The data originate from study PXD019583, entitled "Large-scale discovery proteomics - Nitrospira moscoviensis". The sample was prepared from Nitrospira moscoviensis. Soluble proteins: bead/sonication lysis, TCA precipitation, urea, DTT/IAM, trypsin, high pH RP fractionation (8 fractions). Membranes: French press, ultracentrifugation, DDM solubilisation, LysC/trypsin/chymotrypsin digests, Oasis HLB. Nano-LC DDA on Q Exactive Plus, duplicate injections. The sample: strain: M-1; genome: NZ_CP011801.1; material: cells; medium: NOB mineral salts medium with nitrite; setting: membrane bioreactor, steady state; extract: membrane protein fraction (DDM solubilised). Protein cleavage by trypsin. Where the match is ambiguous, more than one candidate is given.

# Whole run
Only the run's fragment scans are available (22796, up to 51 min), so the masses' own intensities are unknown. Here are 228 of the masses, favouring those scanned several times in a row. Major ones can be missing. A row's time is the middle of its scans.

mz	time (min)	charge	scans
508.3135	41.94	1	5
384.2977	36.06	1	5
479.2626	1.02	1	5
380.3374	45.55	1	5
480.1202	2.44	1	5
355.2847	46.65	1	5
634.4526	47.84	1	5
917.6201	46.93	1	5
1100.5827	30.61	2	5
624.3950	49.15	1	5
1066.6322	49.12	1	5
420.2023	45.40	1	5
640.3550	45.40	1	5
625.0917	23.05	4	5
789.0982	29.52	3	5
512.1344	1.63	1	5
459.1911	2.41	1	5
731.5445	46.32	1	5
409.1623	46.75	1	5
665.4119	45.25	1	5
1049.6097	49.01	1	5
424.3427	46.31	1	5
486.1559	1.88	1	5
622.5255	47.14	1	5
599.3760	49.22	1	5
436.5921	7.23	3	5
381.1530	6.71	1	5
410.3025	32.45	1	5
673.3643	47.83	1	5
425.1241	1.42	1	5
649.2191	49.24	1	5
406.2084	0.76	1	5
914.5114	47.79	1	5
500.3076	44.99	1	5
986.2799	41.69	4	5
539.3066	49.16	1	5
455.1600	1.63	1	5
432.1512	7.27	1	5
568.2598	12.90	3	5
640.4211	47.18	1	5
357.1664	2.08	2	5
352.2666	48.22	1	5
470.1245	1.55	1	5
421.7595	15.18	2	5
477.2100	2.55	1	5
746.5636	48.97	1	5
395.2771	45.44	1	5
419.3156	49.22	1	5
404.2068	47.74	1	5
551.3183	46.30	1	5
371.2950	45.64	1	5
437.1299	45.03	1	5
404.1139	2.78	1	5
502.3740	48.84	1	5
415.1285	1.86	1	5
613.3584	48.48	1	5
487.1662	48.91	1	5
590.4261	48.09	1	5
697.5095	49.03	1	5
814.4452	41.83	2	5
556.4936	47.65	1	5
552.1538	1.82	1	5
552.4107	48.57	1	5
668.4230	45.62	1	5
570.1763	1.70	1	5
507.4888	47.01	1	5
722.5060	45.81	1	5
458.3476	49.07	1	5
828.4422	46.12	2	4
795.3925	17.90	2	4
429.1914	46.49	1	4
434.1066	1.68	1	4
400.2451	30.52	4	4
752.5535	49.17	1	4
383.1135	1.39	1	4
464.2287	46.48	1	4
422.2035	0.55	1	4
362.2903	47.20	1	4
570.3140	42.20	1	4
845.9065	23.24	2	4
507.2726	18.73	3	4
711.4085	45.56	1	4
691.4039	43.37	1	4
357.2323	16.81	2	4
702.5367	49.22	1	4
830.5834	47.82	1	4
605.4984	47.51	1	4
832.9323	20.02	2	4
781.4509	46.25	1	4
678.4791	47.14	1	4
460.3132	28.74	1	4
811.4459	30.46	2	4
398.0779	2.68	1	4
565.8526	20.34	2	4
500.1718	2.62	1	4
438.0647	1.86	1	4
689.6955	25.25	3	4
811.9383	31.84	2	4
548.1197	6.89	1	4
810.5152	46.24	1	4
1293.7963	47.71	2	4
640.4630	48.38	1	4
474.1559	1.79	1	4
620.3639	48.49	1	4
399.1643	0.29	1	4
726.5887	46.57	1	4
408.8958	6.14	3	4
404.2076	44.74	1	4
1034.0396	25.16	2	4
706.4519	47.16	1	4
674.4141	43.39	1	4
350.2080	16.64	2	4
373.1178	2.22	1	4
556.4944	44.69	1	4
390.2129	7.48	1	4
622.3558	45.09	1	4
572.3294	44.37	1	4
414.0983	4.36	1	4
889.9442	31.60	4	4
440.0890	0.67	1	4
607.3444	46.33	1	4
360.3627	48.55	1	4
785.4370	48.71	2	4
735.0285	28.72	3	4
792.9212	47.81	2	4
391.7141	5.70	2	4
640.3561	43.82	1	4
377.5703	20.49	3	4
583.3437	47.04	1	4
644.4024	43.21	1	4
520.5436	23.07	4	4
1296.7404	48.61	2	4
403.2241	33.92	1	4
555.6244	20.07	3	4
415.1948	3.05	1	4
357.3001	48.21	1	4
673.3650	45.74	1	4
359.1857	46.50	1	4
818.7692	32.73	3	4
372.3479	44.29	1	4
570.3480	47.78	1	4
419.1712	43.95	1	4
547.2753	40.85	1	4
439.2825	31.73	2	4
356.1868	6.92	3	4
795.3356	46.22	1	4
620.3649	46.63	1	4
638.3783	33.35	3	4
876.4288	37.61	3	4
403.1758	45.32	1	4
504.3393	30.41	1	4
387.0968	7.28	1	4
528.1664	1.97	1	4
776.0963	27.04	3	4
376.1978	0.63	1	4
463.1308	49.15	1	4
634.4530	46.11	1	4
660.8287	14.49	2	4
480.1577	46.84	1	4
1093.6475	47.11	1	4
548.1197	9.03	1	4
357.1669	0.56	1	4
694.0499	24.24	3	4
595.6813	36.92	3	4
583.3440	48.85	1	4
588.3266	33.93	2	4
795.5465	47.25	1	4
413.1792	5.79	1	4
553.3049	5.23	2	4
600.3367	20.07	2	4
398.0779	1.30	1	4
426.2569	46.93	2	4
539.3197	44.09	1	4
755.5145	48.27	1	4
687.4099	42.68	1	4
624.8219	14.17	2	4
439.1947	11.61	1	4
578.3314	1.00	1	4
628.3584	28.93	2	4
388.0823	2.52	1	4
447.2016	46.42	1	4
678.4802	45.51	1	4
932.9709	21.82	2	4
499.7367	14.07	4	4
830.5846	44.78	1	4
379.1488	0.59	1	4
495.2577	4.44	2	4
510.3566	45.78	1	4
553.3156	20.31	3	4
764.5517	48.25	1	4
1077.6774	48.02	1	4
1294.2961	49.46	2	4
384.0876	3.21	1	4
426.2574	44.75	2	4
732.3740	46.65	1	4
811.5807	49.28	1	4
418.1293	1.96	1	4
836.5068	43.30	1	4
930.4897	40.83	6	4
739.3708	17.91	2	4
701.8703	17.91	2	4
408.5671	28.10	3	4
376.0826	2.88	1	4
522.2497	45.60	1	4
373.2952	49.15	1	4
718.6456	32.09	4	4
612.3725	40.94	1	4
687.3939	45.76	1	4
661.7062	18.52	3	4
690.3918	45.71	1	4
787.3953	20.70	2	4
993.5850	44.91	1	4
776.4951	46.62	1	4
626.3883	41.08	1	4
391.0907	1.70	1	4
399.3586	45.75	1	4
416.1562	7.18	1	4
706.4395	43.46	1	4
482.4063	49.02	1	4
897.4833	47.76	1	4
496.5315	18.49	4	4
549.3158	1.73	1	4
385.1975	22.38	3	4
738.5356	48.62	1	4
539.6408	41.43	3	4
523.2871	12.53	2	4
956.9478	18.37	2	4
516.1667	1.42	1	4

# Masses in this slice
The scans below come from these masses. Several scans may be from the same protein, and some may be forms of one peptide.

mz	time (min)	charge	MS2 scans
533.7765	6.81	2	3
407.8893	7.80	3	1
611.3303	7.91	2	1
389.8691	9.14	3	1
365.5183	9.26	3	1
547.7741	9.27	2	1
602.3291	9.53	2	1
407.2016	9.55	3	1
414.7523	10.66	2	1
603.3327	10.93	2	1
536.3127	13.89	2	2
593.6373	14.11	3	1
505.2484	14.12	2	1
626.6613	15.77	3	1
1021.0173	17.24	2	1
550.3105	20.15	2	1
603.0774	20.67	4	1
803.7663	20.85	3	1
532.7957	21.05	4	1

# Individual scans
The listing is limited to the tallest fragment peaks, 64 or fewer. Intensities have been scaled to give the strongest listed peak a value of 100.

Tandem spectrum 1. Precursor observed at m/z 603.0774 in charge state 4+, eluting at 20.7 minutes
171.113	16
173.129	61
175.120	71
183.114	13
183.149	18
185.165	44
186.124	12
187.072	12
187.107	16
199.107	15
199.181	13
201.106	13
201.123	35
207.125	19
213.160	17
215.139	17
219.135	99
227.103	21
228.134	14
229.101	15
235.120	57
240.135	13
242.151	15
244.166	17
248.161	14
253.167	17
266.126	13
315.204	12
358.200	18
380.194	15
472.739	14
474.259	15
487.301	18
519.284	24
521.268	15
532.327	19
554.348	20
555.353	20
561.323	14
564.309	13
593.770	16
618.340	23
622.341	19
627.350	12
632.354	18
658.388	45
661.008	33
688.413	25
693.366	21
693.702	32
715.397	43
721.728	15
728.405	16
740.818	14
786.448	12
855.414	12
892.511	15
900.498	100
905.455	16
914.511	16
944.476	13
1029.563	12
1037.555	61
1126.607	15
Peaks accounted for: 219.135: y2; 532.327: b4; 688.413: b6; 900.498: b8; 1037.555: b9; 519.284: b9++; 661.008: b17+++; 693.366: b18+++; 201.123: y2-H2O; 253.167: b2-NH3; 693.702: b18+++ M+1
Best hit: LRVYVGPDHPHQAQRPEPISL (confidence 90%)

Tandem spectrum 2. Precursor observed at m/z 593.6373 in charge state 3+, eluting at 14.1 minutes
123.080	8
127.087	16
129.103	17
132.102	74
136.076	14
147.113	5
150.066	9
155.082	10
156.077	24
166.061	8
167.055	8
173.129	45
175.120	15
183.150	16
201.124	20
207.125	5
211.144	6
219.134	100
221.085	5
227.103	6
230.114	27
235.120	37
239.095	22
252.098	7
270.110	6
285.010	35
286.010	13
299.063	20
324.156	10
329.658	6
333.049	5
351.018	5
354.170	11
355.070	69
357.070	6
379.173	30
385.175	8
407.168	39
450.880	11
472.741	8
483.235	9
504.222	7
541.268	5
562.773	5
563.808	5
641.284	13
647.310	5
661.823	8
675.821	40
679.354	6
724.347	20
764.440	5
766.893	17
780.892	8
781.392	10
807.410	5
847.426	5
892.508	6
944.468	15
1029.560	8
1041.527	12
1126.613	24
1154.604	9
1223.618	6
Against scan 1, the neutral mass is about 630.39 Da lighter. Shared peaks include scan 1's y2. Shifted by that mass: scan 1's b8 to 270.110 (b3 here), b9 to 407.168 (b4 here).
Peaks accounted for: 132.102: y1; 219.134: y2; 155.082: b2; 270.110: b3; 407.168: b4; 504.222: b5; 641.284: b6; 385.175: b7++; 562.773: b10++; 675.821: b12++; 724.347: b13++; 780.892: b14++; 201.124: y2-H2O; 252.098: b3-H2O; 127.087: a2; 379.173: a4; 324.156: PEP internal; 781.392: b14++ M+1
Best hit: GPDHPHQAQRPEPISL (confidence 99%)

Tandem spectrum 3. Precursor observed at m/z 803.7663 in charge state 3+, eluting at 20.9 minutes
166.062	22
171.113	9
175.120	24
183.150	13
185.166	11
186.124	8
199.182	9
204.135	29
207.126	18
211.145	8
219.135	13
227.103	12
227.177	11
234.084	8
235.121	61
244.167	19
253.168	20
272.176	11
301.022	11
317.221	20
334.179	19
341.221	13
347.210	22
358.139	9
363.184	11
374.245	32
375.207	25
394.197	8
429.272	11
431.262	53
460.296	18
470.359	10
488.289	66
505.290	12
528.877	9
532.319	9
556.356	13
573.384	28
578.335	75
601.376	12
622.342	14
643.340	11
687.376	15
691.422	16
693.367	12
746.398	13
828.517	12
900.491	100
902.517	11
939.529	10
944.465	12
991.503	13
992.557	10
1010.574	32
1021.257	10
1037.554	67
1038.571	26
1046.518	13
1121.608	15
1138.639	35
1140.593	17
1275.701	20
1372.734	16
The same neutral mass as scan 1, at another charge and at about the same time. Shared peaks include that scan's b4, b8, b9 and y2.
Peaks accounted for: 219.135: y2; 429.272: y4; 939.529: y8; 1010.574: y9; 1138.639: y10; 1275.701: y11; 1372.734: y12; 532.319: b4; 900.491: b8; 1037.554: b9; 992.557: y9-H2O; 1121.608: y10-NH3; 746.398: y13-H2O++; 253.168: b2-NH3
Best hit: LRVYVGPDHPHQAQRPEPISL (confidence 90%)

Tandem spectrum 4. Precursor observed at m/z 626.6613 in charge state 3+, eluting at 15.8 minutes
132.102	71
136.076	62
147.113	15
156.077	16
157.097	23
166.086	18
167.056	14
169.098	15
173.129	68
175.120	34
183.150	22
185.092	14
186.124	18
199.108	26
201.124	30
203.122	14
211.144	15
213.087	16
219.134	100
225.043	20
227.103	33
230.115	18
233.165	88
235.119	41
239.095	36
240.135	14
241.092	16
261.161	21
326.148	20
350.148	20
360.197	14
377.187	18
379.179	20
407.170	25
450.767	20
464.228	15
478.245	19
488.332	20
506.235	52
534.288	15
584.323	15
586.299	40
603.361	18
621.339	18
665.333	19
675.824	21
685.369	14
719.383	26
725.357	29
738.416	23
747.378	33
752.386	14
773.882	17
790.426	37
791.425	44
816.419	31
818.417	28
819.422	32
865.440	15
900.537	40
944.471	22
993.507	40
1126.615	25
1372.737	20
Compared with scan 2, this peptide measures about 99.07 Da heavier. Recurring here: scan 2's y1 and y2. Shifted by that mass, divided by the ion's charge: scan 2's b4 to 506.235 (b5 here), b12++ to 725.357 (b13++ here), b13++ to 773.882 (b14++ here).
Peaks accounted for: 132.102: y1; 219.134: y2; 1372.737: y12; 157.097: b2; 506.235: b5; 725.357: b13++; 773.882: b14++; 201.124: y2-H2O; 478.245: a5; 350.148: PDH internal; 407.170: GPDH internal
Best hit: VGPDHPHQAQRPEPISL (confidence 85%)

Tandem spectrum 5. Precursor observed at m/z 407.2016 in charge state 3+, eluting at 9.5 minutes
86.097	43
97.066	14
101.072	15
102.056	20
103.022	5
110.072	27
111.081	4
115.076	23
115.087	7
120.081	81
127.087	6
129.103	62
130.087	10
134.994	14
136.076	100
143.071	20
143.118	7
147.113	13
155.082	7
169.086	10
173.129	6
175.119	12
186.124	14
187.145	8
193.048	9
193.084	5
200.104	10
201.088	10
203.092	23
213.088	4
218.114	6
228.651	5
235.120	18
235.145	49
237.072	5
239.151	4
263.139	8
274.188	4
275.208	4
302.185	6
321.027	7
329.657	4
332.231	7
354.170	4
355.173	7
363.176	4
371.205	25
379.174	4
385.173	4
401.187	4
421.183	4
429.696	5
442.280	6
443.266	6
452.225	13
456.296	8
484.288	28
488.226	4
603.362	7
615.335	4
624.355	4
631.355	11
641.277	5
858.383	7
Peaks accounted for: 218.114: y2; 355.173: y3; 452.225: y4; 401.187: y7++; 858.383: y8; 429.696: y8++; 263.139: b2; 200.104: y2-H2O; 201.088: y2-NH3; 421.183: y8-NH3++; 235.145: a2; 363.176: PHQ internal; 101.072: imm Q; 110.072: imm H; 136.076: imm Y
Best hit: VYVGPDHPHQA (confidence 90%)

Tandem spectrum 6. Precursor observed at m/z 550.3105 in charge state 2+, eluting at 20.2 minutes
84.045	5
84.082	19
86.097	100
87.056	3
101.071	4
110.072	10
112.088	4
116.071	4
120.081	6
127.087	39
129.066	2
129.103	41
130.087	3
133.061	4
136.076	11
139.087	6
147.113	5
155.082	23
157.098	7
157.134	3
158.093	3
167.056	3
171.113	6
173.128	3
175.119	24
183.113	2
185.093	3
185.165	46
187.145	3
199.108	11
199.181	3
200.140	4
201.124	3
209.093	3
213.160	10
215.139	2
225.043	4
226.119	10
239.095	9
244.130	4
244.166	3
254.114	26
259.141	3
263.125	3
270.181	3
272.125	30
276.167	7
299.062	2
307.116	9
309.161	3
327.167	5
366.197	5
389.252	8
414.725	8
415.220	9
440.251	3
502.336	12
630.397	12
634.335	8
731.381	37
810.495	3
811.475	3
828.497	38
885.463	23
Peaks accounted for: 175.119: y1; 276.167: y2; 389.252: y3; 502.336: y4; 630.397: y5; 828.497: y7; 157.098: b1; 272.125: b2; 158.093: y1-NH3; 259.141: y2-NH3; 811.475: y7-NH3; 254.114: b2-H2O; 129.103: a1; 244.130: a2; 171.113: PT-CO internal; 187.145: LT-CO internal; 199.108: PT internal; 215.139: LT internal; 327.167: PTQ internal; 440.251: PTQL internal; 84.045: imm Q-NH3; 84.082: imm K-NH3; 86.097: imm L/I; 101.071: imm Q; 112.088: imm R-NH3
Best hit: (fo)-KDPTQLLTR (confidence 75%)

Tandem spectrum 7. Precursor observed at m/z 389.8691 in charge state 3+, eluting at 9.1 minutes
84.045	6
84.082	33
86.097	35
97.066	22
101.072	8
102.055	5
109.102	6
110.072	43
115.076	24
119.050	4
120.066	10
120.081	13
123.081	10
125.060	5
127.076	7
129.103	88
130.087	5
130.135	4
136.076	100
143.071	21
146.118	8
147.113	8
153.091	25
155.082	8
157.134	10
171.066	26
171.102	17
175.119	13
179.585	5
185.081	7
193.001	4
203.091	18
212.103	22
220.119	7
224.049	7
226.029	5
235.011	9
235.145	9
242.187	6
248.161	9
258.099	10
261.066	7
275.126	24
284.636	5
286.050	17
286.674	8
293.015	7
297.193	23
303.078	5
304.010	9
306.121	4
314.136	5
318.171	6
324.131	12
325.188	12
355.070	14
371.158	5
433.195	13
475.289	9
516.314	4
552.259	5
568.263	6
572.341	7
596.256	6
Peaks accounted for: 120.066: y1; 248.161: y2; 475.289: y5; 572.341: y6; 286.674: y6++; 275.126: b2; 433.195: b4; 596.256: b5; 102.055: y1-H2O; 179.585: b3-H2O++; 568.263: a5; 212.103: PGG internal; 325.188: PGGL internal; 84.082: imm K-NH3; 86.097: imm L/I; 110.072: imm H; 136.076: imm Y
Best hit: HHTGYPGGLKT (confidence 80%)

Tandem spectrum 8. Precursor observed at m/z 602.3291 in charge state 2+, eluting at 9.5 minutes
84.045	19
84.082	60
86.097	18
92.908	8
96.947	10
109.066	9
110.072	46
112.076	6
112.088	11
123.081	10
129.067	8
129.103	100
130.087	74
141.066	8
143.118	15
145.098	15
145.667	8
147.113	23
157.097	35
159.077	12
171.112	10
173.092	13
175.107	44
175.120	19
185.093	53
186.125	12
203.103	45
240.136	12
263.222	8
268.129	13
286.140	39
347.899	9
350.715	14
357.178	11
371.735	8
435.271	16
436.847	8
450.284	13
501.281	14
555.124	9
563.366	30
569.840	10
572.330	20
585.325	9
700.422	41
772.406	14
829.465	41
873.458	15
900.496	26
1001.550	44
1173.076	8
Peaks accounted for: 147.113: y1; 450.284: y3; 563.366: y4; 700.422: y5; 350.715: y5++; 829.465: y6; 900.496: y7; 1001.550: y8; 501.281: y8++; 203.103: b2; 129.103: y1-H2O; 130.087: y1-NH3; 185.093: b2-H2O; 286.140: b3-H2O; 357.178: b4-H2O; 175.107: a2; 145.098: TA-CO internal; 173.092: TA internal; 84.045: imm E-H2O; 84.082: imm K-NH3; 86.097: imm L/I; 110.072: imm H; 112.088: imm R-NH3
Best hit: TTTAEHLFRK (confidence 99%)

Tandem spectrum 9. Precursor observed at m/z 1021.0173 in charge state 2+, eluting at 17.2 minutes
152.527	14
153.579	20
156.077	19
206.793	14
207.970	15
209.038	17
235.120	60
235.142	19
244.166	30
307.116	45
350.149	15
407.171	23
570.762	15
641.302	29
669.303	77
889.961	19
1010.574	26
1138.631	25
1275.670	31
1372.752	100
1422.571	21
Compared with scan 3, this peptide measures about 368.26 Da lighter. The peaks in common include that scan's y9, y10 and y12. Moved by the same mass: scan 3's b9 to 669.303 (b6 here).
Peaks accounted for: 1010.574: y9; 1138.631: y10; 1275.670: y11; 1372.752: y12; 889.961: y16++; 669.303: b6; 235.142: a2; 235.120: HP internal; 350.149: PDH internal; 407.171: GPDH internal
Best hit: YVGPDHPHQAQRPEPISL (confidence 90%)

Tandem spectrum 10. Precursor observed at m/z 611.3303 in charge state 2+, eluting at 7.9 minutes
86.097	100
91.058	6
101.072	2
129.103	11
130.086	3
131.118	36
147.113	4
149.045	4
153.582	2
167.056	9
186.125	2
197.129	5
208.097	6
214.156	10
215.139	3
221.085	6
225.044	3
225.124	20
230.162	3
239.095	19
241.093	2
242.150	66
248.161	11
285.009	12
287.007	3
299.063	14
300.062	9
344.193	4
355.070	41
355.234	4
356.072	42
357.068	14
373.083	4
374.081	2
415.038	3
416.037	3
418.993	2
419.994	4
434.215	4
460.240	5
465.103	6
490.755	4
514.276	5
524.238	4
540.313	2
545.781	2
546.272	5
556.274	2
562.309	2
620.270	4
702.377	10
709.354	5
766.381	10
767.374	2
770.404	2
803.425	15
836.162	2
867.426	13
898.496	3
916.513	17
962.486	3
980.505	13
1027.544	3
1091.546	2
Peaks accounted for: 147.113: y1; 248.161: y2; 524.238: y4; 709.354: y6; 766.381: y7; 867.426: y8; 434.215: y8++; 980.505: y9; 490.755: y9++; 242.150: b2; 355.234: b3; 129.103: y1-H2O; 130.086: y1-NH3; 460.240: y4-CH4SO; 702.377: y7-CH4SO; 803.425: y8-CH4SO; 916.513: y9-CH4SO; 962.486: y9-H2O; 1091.546: y10-NH3; 545.781: y10-H2O++; 546.272: y10-NH3++; 225.124: b2-NH3; 214.156: a2; 186.125: GK internal; 197.129: LT-H2O internal; 215.139: LT internal; 344.193: TGGK internal; 86.097: imm L/I; 101.072: imm Q
Best hit: IQLTGGKM(ox)ETK (confidence 99%)

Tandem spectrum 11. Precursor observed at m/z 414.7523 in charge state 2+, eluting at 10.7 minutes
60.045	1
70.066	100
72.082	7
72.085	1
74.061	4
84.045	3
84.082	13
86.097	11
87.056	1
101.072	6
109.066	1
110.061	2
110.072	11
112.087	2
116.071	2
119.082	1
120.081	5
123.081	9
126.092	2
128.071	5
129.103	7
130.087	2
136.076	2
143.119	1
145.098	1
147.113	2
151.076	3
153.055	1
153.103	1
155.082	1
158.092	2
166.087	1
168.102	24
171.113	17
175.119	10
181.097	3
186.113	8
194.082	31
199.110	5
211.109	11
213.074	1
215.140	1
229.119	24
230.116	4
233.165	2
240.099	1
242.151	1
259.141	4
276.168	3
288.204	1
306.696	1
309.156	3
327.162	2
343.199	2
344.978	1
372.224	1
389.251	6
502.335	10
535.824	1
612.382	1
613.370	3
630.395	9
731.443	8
Peaks accounted for: 175.119: y1; 276.168: y2; 389.251: y3; 502.335: y4; 630.395: y5; 731.443: y6; 199.110: b2; 158.092: y1-NH3; 259.141: y2-NH3; 372.224: y3-NH3; 612.382: y5-H2O; 613.370: y5-NH3; 306.696: y5-H2O++; 181.097: b2-H2O; 309.156: b3-H2O; 171.113: a2; 215.140: LT internal; 230.116: TQ internal; 242.151: QL internal; 343.199: TQL internal; 70.066: imm P; 74.061: imm T; 84.045: imm Q-NH3; 86.097: imm L/I; 101.072: imm Q; 112.087: imm R-NH3
Best hit: PTQLLTR (confidence 99%)

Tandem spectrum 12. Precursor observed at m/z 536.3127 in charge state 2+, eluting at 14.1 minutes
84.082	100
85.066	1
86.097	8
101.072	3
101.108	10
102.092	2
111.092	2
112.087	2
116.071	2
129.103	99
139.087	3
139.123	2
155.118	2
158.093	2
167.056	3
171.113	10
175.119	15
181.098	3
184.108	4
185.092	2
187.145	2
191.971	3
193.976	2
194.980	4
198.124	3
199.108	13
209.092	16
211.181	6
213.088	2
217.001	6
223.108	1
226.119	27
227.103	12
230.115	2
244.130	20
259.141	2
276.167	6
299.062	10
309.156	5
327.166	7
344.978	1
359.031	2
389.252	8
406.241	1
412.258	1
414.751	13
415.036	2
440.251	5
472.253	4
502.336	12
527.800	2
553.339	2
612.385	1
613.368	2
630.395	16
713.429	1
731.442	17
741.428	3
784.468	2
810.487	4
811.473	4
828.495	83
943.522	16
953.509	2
Relative to scan 11, this peptide measures about 243.12 Da heavier. Recurring here: that scan's y1, y2, y3, y4, y5 and y6.
Peaks accounted for: 175.119: y1; 276.167: y2; 389.252: y3; 502.336: y4; 630.395: y5; 731.442: y6; 828.495: y7; 414.751: y7++; 943.522: y8; 244.130: b2; 158.093: y1-NH3; 259.141: y2-NH3; 612.385: y5-H2O; 613.368: y5-NH3; 713.429: y6-H2O; 810.487: y7-H2O; 811.473: y7-NH3; 406.241: y7-NH3++; 226.119: b2-H2O; 227.103: b2-NH3; 440.251: b8-H2O++; 101.108: a1; 527.800: precursor-NH3++; 171.113: PT-CO internal; 181.098: PT-H2O internal; 185.092: DP-CO internal; 199.108: PT internal; 213.088: DP internal; 230.115: TQ internal; 309.156: PTQ-H2O internal; 327.166: PTQ internal; 553.339: PTQLL internal; 84.082: imm K-NH3; 86.097: imm L/I; 101.072: imm Q; 112.087: imm R-NH3
Best hit: KDPTQLLTR (confidence 99%)

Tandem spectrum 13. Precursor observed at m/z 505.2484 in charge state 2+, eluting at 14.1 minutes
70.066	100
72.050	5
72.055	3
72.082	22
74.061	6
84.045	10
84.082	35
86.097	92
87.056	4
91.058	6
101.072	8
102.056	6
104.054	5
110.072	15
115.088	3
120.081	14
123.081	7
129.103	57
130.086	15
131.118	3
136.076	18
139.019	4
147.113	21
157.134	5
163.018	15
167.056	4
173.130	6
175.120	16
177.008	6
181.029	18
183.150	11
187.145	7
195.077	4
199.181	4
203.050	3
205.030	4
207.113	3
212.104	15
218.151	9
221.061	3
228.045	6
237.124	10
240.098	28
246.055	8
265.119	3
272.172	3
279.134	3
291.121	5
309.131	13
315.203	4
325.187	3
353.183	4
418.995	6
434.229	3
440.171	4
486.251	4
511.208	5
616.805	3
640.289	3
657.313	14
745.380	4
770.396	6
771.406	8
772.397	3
Peaks accounted for: 147.113: y1; 218.151: y2; 486.251: y4; 657.313: y6; 770.396: y7; 434.229: y8++; 240.098: b2; 353.183: b3; 129.103: y1-H2O; 130.086: y1-NH3; 640.289: y6-NH3; 212.104: a2; 325.187: a3; 309.131: GNH internal; 440.171: GNHM internal; 70.066: imm P; 84.082: imm K-NH3; 86.097: imm L/I; 87.056: imm N; 104.054: imm M; 110.072: imm H
Best hit: (fo)-NPLGNHMAK (confidence 90%)

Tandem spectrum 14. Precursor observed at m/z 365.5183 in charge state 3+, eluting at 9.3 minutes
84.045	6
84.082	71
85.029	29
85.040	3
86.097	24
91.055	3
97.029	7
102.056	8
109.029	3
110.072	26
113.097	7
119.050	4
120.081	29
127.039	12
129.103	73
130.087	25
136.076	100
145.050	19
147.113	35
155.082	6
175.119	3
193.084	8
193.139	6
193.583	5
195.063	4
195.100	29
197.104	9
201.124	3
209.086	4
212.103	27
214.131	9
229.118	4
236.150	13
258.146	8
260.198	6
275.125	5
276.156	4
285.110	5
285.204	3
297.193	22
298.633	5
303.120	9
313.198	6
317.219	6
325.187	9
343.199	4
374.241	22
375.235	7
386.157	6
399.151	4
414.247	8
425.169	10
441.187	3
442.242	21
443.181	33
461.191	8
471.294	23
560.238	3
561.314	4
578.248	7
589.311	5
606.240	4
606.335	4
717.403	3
Peaks accounted for: 147.113: y1; 260.198: y2; 317.219: y3; 374.241: y4; 471.294: y5; 236.150: y5++; 303.120: b2; 461.191: b4; 129.103: y1-H2O; 130.087: y1-NH3; 285.110: b2-H2O; 386.157: b3-H2O; 193.583: b3-H2O++; 443.181: b4-H2O; 606.240: b5-H2O; 275.125: a2; 155.082: PG internal; 212.103: PGG internal; 325.187: PGGL internal; 84.082: imm K-NH3; 86.097: imm L/I; 110.072: imm H; 136.076: imm Y
Best hit: (fo)-HHTGYPGGLK (confidence 90%)

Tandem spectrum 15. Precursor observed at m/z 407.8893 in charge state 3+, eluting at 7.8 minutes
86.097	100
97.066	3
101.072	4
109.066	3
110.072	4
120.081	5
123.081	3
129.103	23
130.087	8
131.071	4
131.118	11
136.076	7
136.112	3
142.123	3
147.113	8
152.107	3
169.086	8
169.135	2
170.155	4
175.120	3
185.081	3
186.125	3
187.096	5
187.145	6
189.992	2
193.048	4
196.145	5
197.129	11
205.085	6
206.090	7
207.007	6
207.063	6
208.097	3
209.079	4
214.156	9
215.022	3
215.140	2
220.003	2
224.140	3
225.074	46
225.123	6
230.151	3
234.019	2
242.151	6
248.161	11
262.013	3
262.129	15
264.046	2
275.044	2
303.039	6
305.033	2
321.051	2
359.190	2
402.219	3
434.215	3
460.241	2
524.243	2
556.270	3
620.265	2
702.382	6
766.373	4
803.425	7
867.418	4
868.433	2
Same neutral mass as scan 10, at another charge and at about the same time. The peaks in common include that scan's b2, y1, y2, y4, y7, y8 and y8++.
Peaks accounted for: 147.113: y1; 248.161: y2; 524.243: y4; 766.373: y7; 867.418: y8; 434.215: y8++; 242.151: b2; 129.103: y1-H2O; 130.087: y1-NH3; 230.151: y2-H2O; 359.190: y3-H2O; 460.241: y4-CH4SO; 702.382: y7-CH4SO; 803.425: y8-CH4SO; 224.140: b2-H2O; 225.123: b2-NH3; 214.156: a2; 402.219: precursor-NH3+++; 86.097: imm L/I; 101.072: imm Q
Best hit: IQLTGGKM(ox)ETK (confidence 99%)

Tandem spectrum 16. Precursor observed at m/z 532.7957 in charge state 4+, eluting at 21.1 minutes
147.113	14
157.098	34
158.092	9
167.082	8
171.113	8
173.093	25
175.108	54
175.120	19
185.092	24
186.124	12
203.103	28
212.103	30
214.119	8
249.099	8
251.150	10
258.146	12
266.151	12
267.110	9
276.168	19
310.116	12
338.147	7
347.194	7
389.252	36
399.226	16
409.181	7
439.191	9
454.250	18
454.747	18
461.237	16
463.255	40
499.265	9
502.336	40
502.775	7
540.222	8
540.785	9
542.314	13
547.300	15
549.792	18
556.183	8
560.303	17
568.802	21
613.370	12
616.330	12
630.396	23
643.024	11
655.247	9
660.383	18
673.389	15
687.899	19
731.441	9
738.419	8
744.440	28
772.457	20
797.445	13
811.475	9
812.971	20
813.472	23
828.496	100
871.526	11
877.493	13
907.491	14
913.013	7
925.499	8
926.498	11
Relative to scan 12, the neutral mass is about 1056.54 Da heavier. Shared peaks include scan 12's y1, y2, y3, y4, y5, y6 and y7.
Peaks accounted for: 175.120: y1; 276.168: y2; 389.252: y3; 502.336: y4; 630.396: y5; 731.441: y6; 828.496: y7; 687.899: y11++; 744.440: y12++; 812.971: y13++; 542.314: y13+++; 877.493: y14++; 913.013: y15++; 203.103: b2; 158.092: y1-NH3; 186.124: y3-H2O++; 613.370: y5-NH3; 811.475: y7-NH3; 926.498: y8-NH3; 463.255: y8-H2O++; 185.092: b2-H2O; 175.108: a2; 173.093: TA internal; 249.099: EH-H2O internal; 251.150: HL internal; 267.110: EH internal; 338.147: AEH internal; 547.300: FRKD internal; 813.472: y13++ M+1
Best hit: TTTAEHLFRKDPTQLLTR (confidence 99%)
Probably co-isolated: GKHRPTFTPNVDMGDHVVIVNAEK (5+), giving 147.113: y1; 347.194: y3; 461.237: y4; 560.303: y5; 673.389: y6; 772.457: y7; 871.526: y8; 925.499: b8

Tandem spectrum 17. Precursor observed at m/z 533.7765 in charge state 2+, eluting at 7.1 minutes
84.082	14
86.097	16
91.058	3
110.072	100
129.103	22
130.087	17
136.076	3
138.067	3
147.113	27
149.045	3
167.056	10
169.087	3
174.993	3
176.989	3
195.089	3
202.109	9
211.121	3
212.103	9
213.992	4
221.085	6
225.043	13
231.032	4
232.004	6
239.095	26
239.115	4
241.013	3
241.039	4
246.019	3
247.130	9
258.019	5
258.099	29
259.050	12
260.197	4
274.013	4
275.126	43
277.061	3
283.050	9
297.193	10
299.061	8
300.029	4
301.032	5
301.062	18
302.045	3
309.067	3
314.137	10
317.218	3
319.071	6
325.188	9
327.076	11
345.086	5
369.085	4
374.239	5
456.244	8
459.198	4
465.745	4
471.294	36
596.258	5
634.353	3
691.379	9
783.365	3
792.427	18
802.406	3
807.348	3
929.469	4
Compared with scan 14, the neutral mass is about 27.99 Da lighter. Shared peaks include that scan's y1, y2, y3, y4 and y5. Shifted by that mass: that scan's b2 to 275.126.
Peaks accounted for: 147.113: y1; 260.197: y2; 317.218: y3; 374.239: y4; 471.294: y5; 634.353: y6; 691.379: y7; 792.427: y8; 275.126: b2; 596.258: b5; 807.348: b8; 129.103: y1-H2O; 130.087: y1-NH3; 456.244: y9-H2O++; 247.130: a2; 211.121: HT-CO internal; 212.103: PGG internal; 239.115: HT internal; 325.188: PGGL internal; 459.198: HTGY internal; 84.082: imm K-NH3; 86.097: imm L/I; 110.072: imm H; 136.076: imm Y
Best hit: HHTGYPGGLK (confidence 99%)

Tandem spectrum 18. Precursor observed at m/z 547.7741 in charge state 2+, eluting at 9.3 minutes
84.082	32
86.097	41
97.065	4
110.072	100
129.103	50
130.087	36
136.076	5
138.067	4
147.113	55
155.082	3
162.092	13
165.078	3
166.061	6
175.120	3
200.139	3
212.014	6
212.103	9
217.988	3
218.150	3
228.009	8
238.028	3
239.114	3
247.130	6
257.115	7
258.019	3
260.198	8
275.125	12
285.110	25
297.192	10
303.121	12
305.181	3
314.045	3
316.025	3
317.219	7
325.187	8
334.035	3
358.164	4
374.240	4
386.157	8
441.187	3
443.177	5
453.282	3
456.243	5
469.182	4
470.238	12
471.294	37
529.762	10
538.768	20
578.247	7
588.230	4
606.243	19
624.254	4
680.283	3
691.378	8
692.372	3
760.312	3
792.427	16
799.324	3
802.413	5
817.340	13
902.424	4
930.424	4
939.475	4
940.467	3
The same neutral mass as scan 14, in a different charge state and at about the same time. Recurring here: scan 14's b2, y1, y2, y3, y4 and y5.
Peaks accounted for: 147.113: y1; 260.198: y2; 317.219: y3; 374.240: y4; 471.294: y5; 691.378: y7; 792.427: y8; 166.061: b1; 303.121: b2; 624.254: b5; 129.103: y1-H2O; 130.087: y1-NH3; 456.243: y9-H2O++; 285.110: b2-H2O; 386.157: b3-H2O; 443.177: b4-H2O; 606.243: b5-H2O; 760.312: b7-H2O; 817.340: b8-H2O; 930.424: b9-H2O; 138.067: a1; 275.125: a2; 538.768: precursor-H2O++; 155.082: PG internal; 212.103: PGG internal; 239.114: HT internal; 325.187: PGGL internal; 84.082: imm K-NH3; 86.097: imm L/I; 110.072: imm H; 136.076: imm Y
Best hit: (fo)-HHTGYPGGLK (confidence 90%)

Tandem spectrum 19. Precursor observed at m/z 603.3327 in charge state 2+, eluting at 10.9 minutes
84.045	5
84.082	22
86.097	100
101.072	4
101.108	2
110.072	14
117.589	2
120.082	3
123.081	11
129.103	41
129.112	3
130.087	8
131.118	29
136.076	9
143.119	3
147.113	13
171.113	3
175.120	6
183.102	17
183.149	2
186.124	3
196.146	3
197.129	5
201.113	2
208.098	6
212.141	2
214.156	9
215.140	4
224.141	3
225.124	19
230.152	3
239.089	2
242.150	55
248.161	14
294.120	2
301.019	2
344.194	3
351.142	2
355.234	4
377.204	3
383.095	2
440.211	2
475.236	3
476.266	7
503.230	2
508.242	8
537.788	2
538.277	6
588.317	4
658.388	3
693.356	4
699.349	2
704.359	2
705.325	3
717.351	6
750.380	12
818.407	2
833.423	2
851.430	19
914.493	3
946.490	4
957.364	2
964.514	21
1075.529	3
Against scan 10, the neutral mass is about 16.00 Da lighter. Shared peaks include scan 10's b2, b3, y1 and y2. Moved by the same mass: that scan's y4 to 508.242, y6 to 693.356, y7 to 750.380, y8 to 851.430, y9 to 964.514.
Peaks accounted for: 147.113: y1; 248.161: y2; 377.204: y3; 508.242: y4; 693.356: y6; 750.380: y7; 851.430: y8; 964.514: y9; 242.150: b2; 355.234: b3; 129.103: y1-H2O; 130.087: y1-NH3; 230.152: y2-H2O; 833.423: y8-H2O; 537.788: y10-H2O++; 538.277: y10-NH3++; 224.141: b2-H2O; 225.124: b2-NH3; 214.156: a2; 186.124: GK internal; 197.129: LT-H2O internal; 215.140: LT internal; 344.194: TGGK internal; 84.045: imm E-H2O; 84.082: imm K-NH3; 86.097: imm L/I; 101.072: imm Q; 101.108: imm K
Best hit: IQLTGGKMETK (confidence 99%)

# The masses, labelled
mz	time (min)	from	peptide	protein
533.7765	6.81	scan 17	HHTGYPGGLK	rplM
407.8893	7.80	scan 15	IQLTGGKM(ox)ETK	rplM
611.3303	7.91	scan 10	IQLTGGKM(ox)ETK	rplM
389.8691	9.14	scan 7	HHTGYPGGLKT (uncertain)	rplM, if the peptide is right
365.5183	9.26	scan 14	(fo)-HHTGYPGGLK	rplM
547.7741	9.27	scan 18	(fo)-HHTGYPGGLK	rplM
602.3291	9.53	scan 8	TTTAEHLFRK	rplM
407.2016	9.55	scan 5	VYVGPDHPHQA	rplM
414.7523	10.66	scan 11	PTQLLTR	rplM
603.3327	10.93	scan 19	IQLTGGKMETK	rplM
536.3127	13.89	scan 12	KDPTQLLTR	rplM
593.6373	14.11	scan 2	GPDHPHQAQRPEPISL	rplM
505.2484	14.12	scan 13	(fo)-NPLGNHMAK	rplM
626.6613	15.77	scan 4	VGPDHPHQAQRPEPISL	rplM
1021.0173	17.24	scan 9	YVGPDHPHQAQRPEPISL	rplM
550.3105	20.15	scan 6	(fo)-KDPTQLLTR (uncertain)	rplM, if the peptide is right
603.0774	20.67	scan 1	LRVYVGPDHPHQAQRPEPISL	rplM
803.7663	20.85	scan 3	LRVYVGPDHPHQAQRPEPISL	rplM
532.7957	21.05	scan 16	TTTAEHLFRKDPTQLLTR	rplM

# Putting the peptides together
- Scans 1, 2, 3, 4, 5, 8, 9, 10, 11, 12, 13, 14, 15, 16, 17, 18 and 19: 12 peptides of Large ribosomal subunit protein uL13 (rplM, A0A0K2GC42). These scans cover residues 62-72, 76-103, 112-120 and 122-142 of its 142 residues. Scans 6 and 7 may belong here too.